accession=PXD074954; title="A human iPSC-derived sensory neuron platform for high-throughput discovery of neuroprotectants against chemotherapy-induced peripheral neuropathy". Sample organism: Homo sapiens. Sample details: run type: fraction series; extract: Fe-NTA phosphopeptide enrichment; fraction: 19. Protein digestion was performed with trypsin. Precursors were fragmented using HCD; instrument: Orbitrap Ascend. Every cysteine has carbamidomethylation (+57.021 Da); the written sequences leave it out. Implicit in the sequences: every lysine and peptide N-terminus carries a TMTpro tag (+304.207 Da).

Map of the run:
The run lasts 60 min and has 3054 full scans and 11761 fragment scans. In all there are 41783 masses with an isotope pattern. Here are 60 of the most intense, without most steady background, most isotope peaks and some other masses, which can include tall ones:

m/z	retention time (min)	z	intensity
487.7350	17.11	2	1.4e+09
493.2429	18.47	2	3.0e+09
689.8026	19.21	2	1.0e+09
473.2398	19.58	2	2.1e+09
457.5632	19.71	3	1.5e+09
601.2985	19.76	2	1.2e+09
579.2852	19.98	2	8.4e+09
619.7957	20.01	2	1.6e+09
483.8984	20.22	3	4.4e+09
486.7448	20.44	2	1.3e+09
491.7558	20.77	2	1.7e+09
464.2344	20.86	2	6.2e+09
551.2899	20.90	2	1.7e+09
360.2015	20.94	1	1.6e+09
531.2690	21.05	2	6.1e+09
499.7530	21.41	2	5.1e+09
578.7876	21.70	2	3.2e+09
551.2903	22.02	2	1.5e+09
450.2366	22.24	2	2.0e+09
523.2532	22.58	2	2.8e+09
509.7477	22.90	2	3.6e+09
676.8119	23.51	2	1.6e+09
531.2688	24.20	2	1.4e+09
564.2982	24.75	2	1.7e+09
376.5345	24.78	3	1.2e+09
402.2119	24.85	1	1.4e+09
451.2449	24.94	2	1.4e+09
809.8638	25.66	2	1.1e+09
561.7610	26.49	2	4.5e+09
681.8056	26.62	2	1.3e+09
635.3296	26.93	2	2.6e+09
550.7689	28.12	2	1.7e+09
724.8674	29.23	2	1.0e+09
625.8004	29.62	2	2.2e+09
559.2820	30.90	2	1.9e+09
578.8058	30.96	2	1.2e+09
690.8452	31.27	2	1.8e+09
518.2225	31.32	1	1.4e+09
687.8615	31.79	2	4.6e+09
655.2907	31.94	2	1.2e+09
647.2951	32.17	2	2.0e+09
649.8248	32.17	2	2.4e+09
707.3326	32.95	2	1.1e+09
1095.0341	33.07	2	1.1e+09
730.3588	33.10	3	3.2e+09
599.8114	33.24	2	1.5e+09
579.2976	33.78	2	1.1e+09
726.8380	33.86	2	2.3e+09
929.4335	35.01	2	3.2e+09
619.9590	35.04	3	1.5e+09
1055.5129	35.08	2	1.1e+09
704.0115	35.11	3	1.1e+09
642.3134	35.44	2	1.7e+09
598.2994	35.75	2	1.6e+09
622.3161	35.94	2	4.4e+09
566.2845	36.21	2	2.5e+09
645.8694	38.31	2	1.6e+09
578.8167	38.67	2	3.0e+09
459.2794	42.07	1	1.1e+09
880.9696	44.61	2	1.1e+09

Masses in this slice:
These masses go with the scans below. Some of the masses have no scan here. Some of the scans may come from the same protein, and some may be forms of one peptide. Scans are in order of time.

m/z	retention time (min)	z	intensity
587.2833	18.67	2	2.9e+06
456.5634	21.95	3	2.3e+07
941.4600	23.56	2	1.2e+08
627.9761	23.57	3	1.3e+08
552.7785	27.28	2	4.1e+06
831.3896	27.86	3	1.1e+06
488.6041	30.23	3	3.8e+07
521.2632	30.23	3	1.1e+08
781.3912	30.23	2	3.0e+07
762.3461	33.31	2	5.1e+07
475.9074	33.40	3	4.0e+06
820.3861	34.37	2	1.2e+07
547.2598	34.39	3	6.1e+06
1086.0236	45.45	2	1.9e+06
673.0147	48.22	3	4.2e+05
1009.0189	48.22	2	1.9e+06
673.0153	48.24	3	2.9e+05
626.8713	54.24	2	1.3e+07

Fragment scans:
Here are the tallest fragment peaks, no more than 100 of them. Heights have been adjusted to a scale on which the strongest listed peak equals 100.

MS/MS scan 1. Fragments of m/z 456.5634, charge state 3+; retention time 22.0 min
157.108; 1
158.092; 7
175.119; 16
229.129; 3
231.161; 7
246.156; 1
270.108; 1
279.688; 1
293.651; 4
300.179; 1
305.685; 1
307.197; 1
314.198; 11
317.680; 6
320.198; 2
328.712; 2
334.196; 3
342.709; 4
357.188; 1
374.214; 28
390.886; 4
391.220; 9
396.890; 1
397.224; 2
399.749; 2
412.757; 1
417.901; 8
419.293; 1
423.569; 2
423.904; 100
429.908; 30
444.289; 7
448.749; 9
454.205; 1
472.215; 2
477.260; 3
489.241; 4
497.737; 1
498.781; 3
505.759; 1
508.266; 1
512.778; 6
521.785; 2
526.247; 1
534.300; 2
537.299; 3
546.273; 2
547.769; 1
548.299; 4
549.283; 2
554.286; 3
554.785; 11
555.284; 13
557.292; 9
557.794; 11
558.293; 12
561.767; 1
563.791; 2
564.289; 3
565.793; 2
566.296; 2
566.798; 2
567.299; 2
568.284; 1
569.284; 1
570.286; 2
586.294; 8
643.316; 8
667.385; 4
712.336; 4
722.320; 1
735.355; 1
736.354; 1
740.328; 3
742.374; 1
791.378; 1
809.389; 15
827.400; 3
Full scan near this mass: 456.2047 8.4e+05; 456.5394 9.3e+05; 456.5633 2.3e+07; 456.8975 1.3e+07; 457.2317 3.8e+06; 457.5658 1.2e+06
Sequence: RPS(ph)GPDGAAR, very strong
Protein: Polyhomeotic-like protein 3 (PHC3, Q8NDX5)
Fragment annotation: 175.119: y1; 246.156: y2; 374.214: y4; 489.241: y5; 586.294: y6; 293.651: y6++; 643.316: y7; 231.161: b1++; 279.688: b2++; 497.737: b6++; 526.247: b7++; 561.767: b8++; 157.108: y1-H2O; 158.092: y1-NH3; 229.129: y2-NH3; 357.188: y4-NH3; 472.215: y5-NH3; 568.284: y6-H2O; 712.336: y8-H3PO4; 809.389: y9-H3PO4; 314.198: b3-H3PO4++; 342.709: b4-H3PO4++; 448.749: b6-H3PO4++; 477.260: b7-H3PO4++; 512.778: b8-H3PO4++; 548.299: b9-H3PO4++; 423.904: parent-H3PO4+++; 270.108: internal GPD

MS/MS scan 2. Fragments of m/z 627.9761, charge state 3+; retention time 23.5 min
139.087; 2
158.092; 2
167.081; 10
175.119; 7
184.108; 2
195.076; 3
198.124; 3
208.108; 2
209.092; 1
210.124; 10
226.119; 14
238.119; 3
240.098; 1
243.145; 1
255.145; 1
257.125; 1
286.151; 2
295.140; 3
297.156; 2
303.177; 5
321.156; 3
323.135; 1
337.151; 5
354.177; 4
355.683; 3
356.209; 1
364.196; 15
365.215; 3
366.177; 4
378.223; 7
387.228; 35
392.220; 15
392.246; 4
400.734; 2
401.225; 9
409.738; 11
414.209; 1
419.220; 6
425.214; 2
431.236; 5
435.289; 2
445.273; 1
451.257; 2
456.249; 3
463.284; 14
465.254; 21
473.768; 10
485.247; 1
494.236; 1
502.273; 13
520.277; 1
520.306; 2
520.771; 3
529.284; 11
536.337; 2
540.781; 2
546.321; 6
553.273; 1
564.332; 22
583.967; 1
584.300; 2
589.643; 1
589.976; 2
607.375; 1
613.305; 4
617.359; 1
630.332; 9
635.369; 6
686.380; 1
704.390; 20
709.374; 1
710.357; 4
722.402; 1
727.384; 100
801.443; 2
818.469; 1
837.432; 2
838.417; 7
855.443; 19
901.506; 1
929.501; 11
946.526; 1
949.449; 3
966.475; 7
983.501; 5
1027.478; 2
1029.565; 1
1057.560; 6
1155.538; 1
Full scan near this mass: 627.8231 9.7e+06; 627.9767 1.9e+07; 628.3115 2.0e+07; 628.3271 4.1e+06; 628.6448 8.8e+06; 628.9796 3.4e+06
Sequence: SATAS(ph)PQQPQAQQR, very strong
Protein: Isoform 5 of Sorbin and SH3 domain-containing protein 1 (SORBS1, Q9BX66-5) (or a close relative)
Fragment annotation: 175.119: y1; 303.177: y2; 431.236: y3; 502.273: y4; 630.332: y5; 727.384: y6; 364.196: y6++; 855.443: y7; 983.501: y8; 540.781: y9++; 392.246: b1; 463.284: b2; 564.332: b3; 635.369: b4; 1027.478: b7; 1155.538: b8; 158.092: y1-NH3; 286.151: y2-NH3; 414.209: y3-NH3; 485.247: y4-NH3; 613.305: y5-NH3; 710.357: y6-NH3; 355.683: y6-NH3++; 838.417: y7-NH3; 966.475: y8-NH3; 445.273: b2-H2O; 546.321: b3-H2O; 617.359: b4-H2O; 704.390: b5-H3PO4; 801.443: b6-H3PO4; 929.501: b7-H3PO4; 1057.560: b8-H3PO4; 435.289: a2; 536.337: a3; 607.375: a4; 198.124: internal PQ-CO; 226.119: internal PQ; 257.125: internal QQ; 297.156: internal PQA; 354.177: internal PQQ; 425.214: internal QPQA; 553.273: internal PQAQQ

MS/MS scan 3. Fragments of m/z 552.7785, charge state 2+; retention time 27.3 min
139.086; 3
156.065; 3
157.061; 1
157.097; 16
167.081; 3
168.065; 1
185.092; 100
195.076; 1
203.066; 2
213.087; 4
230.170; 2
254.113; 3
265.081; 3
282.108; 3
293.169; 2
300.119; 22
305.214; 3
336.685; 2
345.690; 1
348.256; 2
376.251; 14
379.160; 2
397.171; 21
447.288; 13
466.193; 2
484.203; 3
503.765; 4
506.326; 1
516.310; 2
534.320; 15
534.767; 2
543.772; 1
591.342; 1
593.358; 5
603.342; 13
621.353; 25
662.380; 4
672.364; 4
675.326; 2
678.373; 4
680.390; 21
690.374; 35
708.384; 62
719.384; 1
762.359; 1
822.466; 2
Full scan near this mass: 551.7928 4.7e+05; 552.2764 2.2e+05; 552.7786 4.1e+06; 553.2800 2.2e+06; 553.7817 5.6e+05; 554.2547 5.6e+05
Sequence: AASSSPDS(-h2o)P, strong
Protein: Protein FAM133B (FAM133B, Q5BKY9)
Fragment annotation: 185.092: y2; 300.119: y3; 397.171: y4; 484.203: y5; 376.251: b1; 447.288: b2; 534.320: b3; 621.353: b4; 708.384: b5; 167.081: y2-H2O; 282.108: y3-H2O; 379.160: y4-H2O; 466.193: y5-H2O; 516.310: b3-H2O; 603.342: b4-H2O; 690.374: b5-H2O; 348.256: a1; 506.326: a3; 593.358: a4; 680.390: a5; 543.772: parent-H2O++; 213.087: internal PD; 305.214: tag ion

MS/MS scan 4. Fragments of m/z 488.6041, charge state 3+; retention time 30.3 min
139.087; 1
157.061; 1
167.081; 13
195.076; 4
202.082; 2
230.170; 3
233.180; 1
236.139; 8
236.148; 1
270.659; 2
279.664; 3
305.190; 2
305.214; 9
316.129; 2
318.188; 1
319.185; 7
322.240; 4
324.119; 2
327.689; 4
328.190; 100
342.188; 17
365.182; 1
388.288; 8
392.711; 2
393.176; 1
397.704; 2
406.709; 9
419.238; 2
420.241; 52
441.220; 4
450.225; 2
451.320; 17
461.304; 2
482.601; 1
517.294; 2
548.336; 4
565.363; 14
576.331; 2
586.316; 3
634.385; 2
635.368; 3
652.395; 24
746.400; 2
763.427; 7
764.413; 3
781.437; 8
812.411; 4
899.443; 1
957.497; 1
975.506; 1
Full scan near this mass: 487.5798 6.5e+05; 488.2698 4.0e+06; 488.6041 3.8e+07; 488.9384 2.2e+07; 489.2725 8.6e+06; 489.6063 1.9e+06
Sequence: DPS(-h2o)PESNK, strong
Protein: Polyhomeotic-like protein 3 (PHC3, Q8NDX5)
Fragment annotation: 451.320: y1; 565.363: y2; 652.395: y3; 781.437: y4; 420.241: b1; 517.294: b2; 586.316: b3; 812.411: b5; 899.443: b6; 548.336: y2-NH3; 634.385: y3-H2O; 635.368: y3-NH3; 318.188: y3-NH3++; 763.427: y4-H2O; 764.413: y4-NH3; 482.601: parent-H2O+++; 393.176: internal PS(-h2o)PE; 305.214: tag ion

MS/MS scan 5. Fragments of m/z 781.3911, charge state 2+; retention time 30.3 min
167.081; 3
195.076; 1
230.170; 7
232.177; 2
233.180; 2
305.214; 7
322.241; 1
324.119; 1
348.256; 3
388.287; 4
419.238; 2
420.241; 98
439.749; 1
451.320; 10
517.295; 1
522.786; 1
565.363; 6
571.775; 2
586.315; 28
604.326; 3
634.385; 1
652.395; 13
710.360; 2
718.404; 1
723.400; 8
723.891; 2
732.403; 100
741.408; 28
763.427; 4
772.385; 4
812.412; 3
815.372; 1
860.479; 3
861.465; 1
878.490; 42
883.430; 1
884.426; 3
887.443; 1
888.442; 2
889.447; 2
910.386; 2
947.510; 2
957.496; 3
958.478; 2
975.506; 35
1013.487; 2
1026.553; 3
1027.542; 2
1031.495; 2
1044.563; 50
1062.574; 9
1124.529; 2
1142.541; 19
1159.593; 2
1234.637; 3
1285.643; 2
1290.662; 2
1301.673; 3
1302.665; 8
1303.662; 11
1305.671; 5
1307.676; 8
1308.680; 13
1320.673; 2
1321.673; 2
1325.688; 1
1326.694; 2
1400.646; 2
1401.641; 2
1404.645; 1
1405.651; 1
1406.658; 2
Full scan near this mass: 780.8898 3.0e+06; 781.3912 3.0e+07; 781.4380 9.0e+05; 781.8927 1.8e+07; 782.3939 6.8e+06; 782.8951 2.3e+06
Compared with scan 4, this peptide measures about 97.98 Da heavier. Recurring here: scan 4's b1, b2, y1, y2 and y3. Shifted by that mass: that scan's b5 to 910.386.
Sequence: DPS(ph)PESNK, very strong
Protein: Polyhomeotic-like protein 3 (PHC3, Q8NDX5)
Fragment annotation: 451.320: y1; 565.363: y2; 652.395: y3; 878.490: y5; 439.749: y5++; 1142.541: y7; 571.775: y7++; 420.241: b1; 517.295: b2; 910.386: b5; 634.385: y3-H2O; 763.427: y4-H2O; 860.479: y5-H2O; 861.465: y5-NH3; 947.510: y6-H3PO4; 1044.563: y7-H3PO4; 1124.529: y7-H2O; 522.786: y7-H3PO4++; 586.315: b3-H3PO4; 812.412: b5-H3PO4; 1013.487: b7-H3PO4; 732.403: parent-H3PO4++; 772.385: parent-H2O++; 305.214: tag ion

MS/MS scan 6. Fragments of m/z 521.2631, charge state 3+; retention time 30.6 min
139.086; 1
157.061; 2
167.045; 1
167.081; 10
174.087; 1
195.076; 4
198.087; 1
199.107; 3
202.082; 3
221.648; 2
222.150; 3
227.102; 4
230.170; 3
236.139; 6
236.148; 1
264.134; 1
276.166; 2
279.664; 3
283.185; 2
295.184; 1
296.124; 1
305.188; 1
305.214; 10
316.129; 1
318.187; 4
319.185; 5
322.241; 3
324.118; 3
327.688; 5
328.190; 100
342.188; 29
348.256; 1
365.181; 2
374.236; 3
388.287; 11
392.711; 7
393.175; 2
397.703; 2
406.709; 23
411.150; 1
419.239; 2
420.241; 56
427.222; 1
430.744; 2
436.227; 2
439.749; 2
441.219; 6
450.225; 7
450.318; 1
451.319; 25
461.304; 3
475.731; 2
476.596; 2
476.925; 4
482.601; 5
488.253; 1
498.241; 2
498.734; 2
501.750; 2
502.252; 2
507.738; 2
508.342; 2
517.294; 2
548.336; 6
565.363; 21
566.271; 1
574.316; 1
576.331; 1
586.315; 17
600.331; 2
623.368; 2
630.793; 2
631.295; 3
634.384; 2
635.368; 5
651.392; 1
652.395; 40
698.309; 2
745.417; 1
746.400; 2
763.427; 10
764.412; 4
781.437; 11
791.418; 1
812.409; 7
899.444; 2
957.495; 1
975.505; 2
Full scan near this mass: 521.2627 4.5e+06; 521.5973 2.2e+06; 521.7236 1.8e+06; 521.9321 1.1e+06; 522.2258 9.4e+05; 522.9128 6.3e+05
Same neutral mass as scan 5, at another charge and at about the same time. Recurring here: that scan's b1, b2, y1, y2, y3 and y5++.
Sequence: DPS(ph)PESNK, very strong
Protein: Polyhomeotic-like protein 3 (PHC3, Q8NDX5)
Fragment annotation: 451.319: y1; 565.363: y2; 283.185: y2++; 652.395: y3; 781.437: y4; 439.749: y5++; 420.241: b1; 517.294: b2; 548.336: y2-NH3; 634.384: y3-H2O; 635.368: y3-NH3; 318.187: y3-NH3++; 763.427: y4-H2O; 764.412: y4-NH3; 430.744: y5-H2O++; 586.315: b3-H3PO4; 812.409: b5-H3PO4; 899.444: b6-H3PO4; 305.214: tag ion

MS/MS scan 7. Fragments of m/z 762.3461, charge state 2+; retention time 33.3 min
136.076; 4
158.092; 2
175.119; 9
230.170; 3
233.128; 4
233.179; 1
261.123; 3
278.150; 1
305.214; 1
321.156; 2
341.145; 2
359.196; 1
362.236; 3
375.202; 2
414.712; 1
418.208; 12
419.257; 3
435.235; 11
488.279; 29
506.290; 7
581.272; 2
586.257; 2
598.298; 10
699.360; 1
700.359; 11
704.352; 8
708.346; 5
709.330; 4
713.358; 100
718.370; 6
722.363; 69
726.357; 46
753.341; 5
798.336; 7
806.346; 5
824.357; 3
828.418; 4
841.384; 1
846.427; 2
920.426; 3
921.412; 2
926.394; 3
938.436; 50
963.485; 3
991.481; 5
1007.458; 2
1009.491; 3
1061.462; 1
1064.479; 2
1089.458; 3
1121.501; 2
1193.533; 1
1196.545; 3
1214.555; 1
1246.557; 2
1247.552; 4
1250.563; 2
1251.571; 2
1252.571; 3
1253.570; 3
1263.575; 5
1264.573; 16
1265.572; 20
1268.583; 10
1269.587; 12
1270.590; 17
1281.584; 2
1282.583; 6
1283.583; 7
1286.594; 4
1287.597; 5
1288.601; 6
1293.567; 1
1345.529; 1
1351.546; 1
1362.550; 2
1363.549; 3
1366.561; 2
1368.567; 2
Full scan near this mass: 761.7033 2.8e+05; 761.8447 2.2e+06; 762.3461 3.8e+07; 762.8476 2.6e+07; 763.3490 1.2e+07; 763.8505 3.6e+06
Sequence: GGS(ph)PDQYPYR, very strong
Protein: Partitioning defective 3 homolog B (PARD3B, Q8TEW8)
Fragment annotation: 175.119: y1; 435.235: y3; 598.298: y4; 726.357: y5; 841.384: y6; 938.436: y7; 362.236: b1; 419.257: b2; 586.257: b3; 798.336: b5; 926.394: b6; 1089.458: b7; 158.092: y1-NH3; 321.156: y2-NH3; 418.208: y3-NH3; 581.272: y4-NH3; 709.330: y5-NH3; 824.357: y6-NH3; 920.426: y7-H2O; 921.412: y7-NH3; 1007.458: y8-H3PO4; 1064.479: y9-H3PO4; 488.279: b3-H3PO4; 700.359: b5-H3PO4; 828.418: b6-H3PO4; 991.481: b7-H3PO4; 1061.462: a7; 713.358: parent-H3PO4++; 753.341: parent-H2O++; 233.128: internal YP-CO; 261.123: internal YP; 341.145: internal PDQ; 136.076: Y immonium; 305.214: tag ion

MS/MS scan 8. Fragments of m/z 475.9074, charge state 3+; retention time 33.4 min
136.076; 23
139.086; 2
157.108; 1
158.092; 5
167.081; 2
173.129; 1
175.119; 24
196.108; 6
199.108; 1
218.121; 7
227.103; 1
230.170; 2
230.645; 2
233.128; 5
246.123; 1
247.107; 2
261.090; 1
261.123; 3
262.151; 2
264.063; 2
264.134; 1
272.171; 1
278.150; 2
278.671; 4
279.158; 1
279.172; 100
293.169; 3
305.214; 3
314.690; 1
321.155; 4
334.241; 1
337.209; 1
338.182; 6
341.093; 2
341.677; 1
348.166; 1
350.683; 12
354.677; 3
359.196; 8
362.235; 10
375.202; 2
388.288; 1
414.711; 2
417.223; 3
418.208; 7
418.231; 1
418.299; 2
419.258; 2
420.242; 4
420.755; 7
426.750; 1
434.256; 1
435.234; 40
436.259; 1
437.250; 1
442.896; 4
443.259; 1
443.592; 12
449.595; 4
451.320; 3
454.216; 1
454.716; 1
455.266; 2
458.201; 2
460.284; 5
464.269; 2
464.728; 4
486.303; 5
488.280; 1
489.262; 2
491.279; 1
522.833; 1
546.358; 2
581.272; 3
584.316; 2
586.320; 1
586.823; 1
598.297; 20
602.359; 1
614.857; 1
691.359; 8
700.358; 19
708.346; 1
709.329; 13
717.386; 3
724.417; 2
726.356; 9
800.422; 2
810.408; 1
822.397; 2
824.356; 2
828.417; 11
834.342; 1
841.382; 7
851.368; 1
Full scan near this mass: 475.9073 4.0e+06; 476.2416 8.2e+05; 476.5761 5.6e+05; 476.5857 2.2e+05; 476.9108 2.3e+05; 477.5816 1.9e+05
Against scan 7, this peptide measures about 97.98 Da lighter. The peaks in common include scan 7's b1, b2, y1, y3, y4, y5 and y6. Shifted by that mass: scan 7's b3 to 488.280, b5 to 700.358, b6 to 828.417.
Sequence: GGS(-h2o)PDQYPYR, strong
Protein: Partitioning defective 3 homolog B (PARD3B, Q8TEW8)
Fragment annotation: 175.119: y1; 338.182: y2; 435.234: y3; 218.121: y3++; 598.297: y4; 726.356: y5; 841.382: y6; 362.235: b1; 419.258: b2; 488.280: b3; 700.358: b5; 828.417: b6; 157.108: y1-H2O; 158.092: y1-NH3; 321.155: y2-NH3; 417.223: y3-H2O; 418.208: y3-NH3; 581.272: y4-NH3; 709.329: y5-NH3; 824.356: y6-NH3; 810.408: b6-H2O; 334.241: a1; 460.284: a3; 800.422: a6; 139.086: internal S(-h2o)P-CO; 167.081: internal S(-h2o)P; 233.128: internal YP-CO; 261.123: internal YP; 136.076: Y immonium; 305.214: tag ion

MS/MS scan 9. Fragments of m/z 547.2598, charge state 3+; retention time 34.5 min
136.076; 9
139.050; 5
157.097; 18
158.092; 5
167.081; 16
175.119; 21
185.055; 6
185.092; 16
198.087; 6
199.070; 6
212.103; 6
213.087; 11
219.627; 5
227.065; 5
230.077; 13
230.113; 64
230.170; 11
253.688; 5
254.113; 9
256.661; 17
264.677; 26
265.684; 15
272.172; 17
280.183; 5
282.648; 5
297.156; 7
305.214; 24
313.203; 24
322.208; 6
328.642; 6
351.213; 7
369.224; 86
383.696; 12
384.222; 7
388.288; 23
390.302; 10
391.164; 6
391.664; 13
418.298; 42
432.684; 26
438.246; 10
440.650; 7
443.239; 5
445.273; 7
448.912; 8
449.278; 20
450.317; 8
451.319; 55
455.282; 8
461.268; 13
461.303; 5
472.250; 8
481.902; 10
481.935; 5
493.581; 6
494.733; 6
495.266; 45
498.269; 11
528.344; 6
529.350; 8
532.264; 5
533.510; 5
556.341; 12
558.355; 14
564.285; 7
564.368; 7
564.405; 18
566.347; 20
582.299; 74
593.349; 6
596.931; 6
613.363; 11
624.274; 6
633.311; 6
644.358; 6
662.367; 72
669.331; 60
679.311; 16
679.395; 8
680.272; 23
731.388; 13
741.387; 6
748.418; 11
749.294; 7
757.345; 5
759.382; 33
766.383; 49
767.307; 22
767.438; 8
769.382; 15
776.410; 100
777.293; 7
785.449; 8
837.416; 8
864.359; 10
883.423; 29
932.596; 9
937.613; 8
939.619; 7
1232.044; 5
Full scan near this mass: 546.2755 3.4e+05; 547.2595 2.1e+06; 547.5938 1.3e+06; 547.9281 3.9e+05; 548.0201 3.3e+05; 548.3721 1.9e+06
Sequence: LEDNPSSGS(ph)PPR, very strong
Protein: CTD small phosphatase-like protein 2 (CTDSPL2, Q05D32)
Fragment annotation: 175.119: y1; 272.172: y2; 369.224: y3; 680.272: y6; 767.307: y7; 864.359: y8; 432.684: y8++; 418.298: b1; 662.367: b3; 776.410: b4; 158.092: y1-NH3; 351.213: y3-H2O; 438.246: y4-H3PO4; 219.627: y4-H3PO4++; 495.266: y5-H3PO4; 582.299: y6-H3PO4; 669.331: y7-H3PO4; 749.294: y7-H2O; 766.383: y8-H3PO4; 383.696: y8-H3PO4++; 644.358: b3-H2O; 759.382: b4-NH3; 390.302: a1; 748.418: a4; 157.097: internal PS-CO; 167.081: internal PS-H2O; 185.092: internal PS; 212.103: internal NP; 230.077: internal DN; 305.214: tag ion

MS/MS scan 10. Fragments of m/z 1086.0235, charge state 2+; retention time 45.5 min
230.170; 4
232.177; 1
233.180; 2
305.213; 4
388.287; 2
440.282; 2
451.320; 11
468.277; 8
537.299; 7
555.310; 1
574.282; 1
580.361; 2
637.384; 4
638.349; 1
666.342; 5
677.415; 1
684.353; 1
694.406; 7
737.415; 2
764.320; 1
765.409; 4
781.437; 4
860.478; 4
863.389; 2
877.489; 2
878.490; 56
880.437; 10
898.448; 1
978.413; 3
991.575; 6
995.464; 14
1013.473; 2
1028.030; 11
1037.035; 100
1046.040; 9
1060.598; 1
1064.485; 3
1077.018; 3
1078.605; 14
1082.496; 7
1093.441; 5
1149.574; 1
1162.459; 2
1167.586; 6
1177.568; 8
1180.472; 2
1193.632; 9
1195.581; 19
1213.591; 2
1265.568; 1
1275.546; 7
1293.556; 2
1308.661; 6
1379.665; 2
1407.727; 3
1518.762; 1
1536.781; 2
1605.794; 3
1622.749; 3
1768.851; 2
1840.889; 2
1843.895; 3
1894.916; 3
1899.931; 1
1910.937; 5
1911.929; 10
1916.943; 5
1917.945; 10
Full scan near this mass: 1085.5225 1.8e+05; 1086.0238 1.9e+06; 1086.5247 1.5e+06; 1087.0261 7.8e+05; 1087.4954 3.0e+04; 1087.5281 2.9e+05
Sequence: YS(ph)EVDDSLPSGGEK, very strong
Protein: CTD small phosphatase-like protein 2 (CTDSPL2, Q05D32)
Fragment annotation: 451.320: y1; 580.361: y2; 637.384: y3; 694.406: y4; 781.437: y5; 878.490: y6; 991.575: y7; 1078.605: y8; 1193.632: y9; 1308.661: y10; 1407.727: y11; 1536.781: y12; 468.277: b1; 764.320: b3; 863.389: b4; 978.413: b5; 1093.441: b6; 1180.472: b7; 1293.556: b8; 860.478: y6-H2O; 1060.598: y8-H2O; 1518.762: y12-H2O; 1605.794: y13-H3PO4; 537.299: b2-H3PO4; 666.342: b3-H3PO4; 765.409: b4-H3PO4; 880.437: b5-H3PO4; 995.464: b6-H3PO4; 1082.496: b7-H3PO4; 1162.459: b7-H2O; 1195.581: b8-H3PO4; 1275.546: b8-H2O; 1379.665: b10-H3PO4; 1622.749: b13-H3PO4; 440.282: a1; 1265.568: a8; 1037.035: parent-H3PO4++; 1077.018: parent-H2O++; 305.213: tag ion

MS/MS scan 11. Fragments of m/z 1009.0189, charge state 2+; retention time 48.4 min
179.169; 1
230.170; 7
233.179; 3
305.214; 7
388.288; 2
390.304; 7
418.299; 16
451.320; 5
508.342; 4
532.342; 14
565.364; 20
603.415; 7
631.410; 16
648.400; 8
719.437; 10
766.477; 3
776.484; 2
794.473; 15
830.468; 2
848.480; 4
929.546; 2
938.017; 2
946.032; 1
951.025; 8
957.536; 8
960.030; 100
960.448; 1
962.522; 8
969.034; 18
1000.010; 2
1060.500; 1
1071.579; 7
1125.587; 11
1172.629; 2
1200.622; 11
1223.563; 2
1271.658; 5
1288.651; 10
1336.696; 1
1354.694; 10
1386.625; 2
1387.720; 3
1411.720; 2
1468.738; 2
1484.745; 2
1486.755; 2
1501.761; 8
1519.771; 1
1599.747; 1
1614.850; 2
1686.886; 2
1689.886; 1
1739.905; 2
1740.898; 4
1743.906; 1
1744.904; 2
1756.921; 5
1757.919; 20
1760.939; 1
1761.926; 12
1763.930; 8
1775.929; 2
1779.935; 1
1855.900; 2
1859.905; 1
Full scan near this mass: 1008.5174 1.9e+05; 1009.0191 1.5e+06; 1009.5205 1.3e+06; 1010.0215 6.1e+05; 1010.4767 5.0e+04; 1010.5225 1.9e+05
Sequence: INVYYNEAT(ph)GGK, very strong
Protein: Tubulin beta-4B chain (TUBB4B, P68371)
Fragment annotation: 451.320: y1; 508.342: y2; 565.364: y3; 1060.500: y7; 1223.563: y8; 1386.625: y9; 1599.747: y11; 418.299: b1; 532.342: b2; 631.410: b3; 794.473: b4; 957.536: b5; 1071.579: b6; 1200.622: b7; 1271.658: b8; 648.400: y4-H3PO4; 719.437: y5-H3PO4; 848.480: y6-H3PO4; 962.522: y7-H3PO4; 1125.587: y8-H3PO4; 1288.651: y9-H3PO4; 1387.720: y10-H3PO4; 1501.761: y11-H3PO4; 1354.694: b9-H3PO4; 1411.720: b10-H3PO4; 1468.738: b11-H3PO4; 390.304: a1; 603.415: a3; 766.477: a4; 929.546: a5; 1172.629: a7; 960.030: parent-H3PO4++; 1000.010: parent-H2O++; 305.214: tag ion

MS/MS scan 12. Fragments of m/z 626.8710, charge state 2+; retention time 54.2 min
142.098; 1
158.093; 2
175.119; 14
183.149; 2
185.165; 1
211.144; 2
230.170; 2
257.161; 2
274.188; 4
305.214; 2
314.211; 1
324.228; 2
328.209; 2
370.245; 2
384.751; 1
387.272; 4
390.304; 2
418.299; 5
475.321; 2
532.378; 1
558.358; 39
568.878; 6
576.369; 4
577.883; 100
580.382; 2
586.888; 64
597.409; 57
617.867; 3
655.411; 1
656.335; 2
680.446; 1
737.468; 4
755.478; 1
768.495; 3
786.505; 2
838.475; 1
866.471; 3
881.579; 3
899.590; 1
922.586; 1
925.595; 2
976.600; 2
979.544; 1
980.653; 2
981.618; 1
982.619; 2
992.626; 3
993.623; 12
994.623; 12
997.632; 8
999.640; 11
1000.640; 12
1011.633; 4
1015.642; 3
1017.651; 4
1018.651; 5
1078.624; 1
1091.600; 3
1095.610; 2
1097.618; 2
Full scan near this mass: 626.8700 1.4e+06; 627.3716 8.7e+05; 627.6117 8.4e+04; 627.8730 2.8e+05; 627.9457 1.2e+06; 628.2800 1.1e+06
Sequence: LGT(ph)PLLVR, very strong
Protein: Partitioning defective 3 homolog B (PARD3B, Q8TEW8)
Fragment annotation: 175.119: y1; 274.188: y2; 387.272: y3; 597.409: y5; 418.299: b1; 475.321: b2; 656.335: b3; 866.471: b5; 1078.624: b7; 158.093: y1-NH3; 257.161: y2-NH3; 370.245: y3-NH3; 580.382: y5-NH3; 680.446: y6-H3PO4; 737.468: y7-H3PO4; 558.358: b3-H3PO4; 655.411: b4-H3PO4; 768.495: b5-H3PO4; 881.579: b6-H3PO4; 980.653: b7-H3PO4; 390.304: a1; 838.475: a5; 577.883: parent-H3PO4++; 617.867: parent-H2O++; 183.149: internal PL-CO; 211.144: internal PL; 324.228: internal PLL; 305.214: tag ion

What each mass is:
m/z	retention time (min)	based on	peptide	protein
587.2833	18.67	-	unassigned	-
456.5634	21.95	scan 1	RPS(ph)GPDGAAR	PHC3
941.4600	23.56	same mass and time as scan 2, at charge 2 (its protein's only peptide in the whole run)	SATAS(ph)PQQPQAQQR	SORBS1 (or a close relative) (rests on one peptide)
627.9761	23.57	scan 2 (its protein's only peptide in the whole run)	SATAS(ph)PQQPQAQQR	SORBS1 (or a close relative) (rests on one peptide)
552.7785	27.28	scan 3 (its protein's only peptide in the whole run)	AASSSPDS(-h2o)P	FAM133B (rests on one peptide)
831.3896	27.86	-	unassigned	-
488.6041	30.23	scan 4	DPS(-h2o)PESNK	PHC3
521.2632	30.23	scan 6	DPS(ph)PESNK	PHC3
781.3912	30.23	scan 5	DPS(ph)PESNK	PHC3
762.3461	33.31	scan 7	GGS(ph)PDQYPYR	PARD3B
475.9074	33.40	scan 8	GGS(-h2o)PDQYPYR	PARD3B
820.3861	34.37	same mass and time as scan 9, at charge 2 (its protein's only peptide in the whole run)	LEDNPSSGS(ph)PPR	CTDSPL2 (rests on one peptide)
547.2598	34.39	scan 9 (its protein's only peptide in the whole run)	LEDNPSSGS(ph)PPR	CTDSPL2 (rests on one peptide)
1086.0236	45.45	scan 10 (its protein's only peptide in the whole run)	YS(ph)EVDDSLPSGGEK	CTDSPL2 (rests on one peptide)
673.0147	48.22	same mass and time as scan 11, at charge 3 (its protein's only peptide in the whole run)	INVYYNEAT(ph)GGK	TUBB4B (rests on one peptide)
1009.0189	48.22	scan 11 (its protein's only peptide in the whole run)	INVYYNEAT(ph)GGK	TUBB4B (rests on one peptide)
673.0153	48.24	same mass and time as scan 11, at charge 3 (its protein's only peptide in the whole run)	INVYYNEAT(ph)GGK	TUBB4B (rests on one peptide)
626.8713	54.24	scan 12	LGT(ph)PLLVR	PARD3B

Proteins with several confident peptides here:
- Scans 1, 4, 5 and 6: 2 peptides of Polyhomeotic-like protein 3 (PHC3, Q8NDX5). These scans cover residues 261-268 and 840-849 of its 983 residues.
- Scans 7, 8 and 12: 2 peptides of Partitioning defective 3 homolog B (PARD3B, Q8TEW8). These scans cover residues 131-138 and 1182-1191 of its 1205 residues.
- Scans 9 and 10: 2 peptides of CTD small phosphatase-like protein 2 (CTDSPL2, Q05D32). These scans cover residues 27-40 and 126-137 of its 466 residues.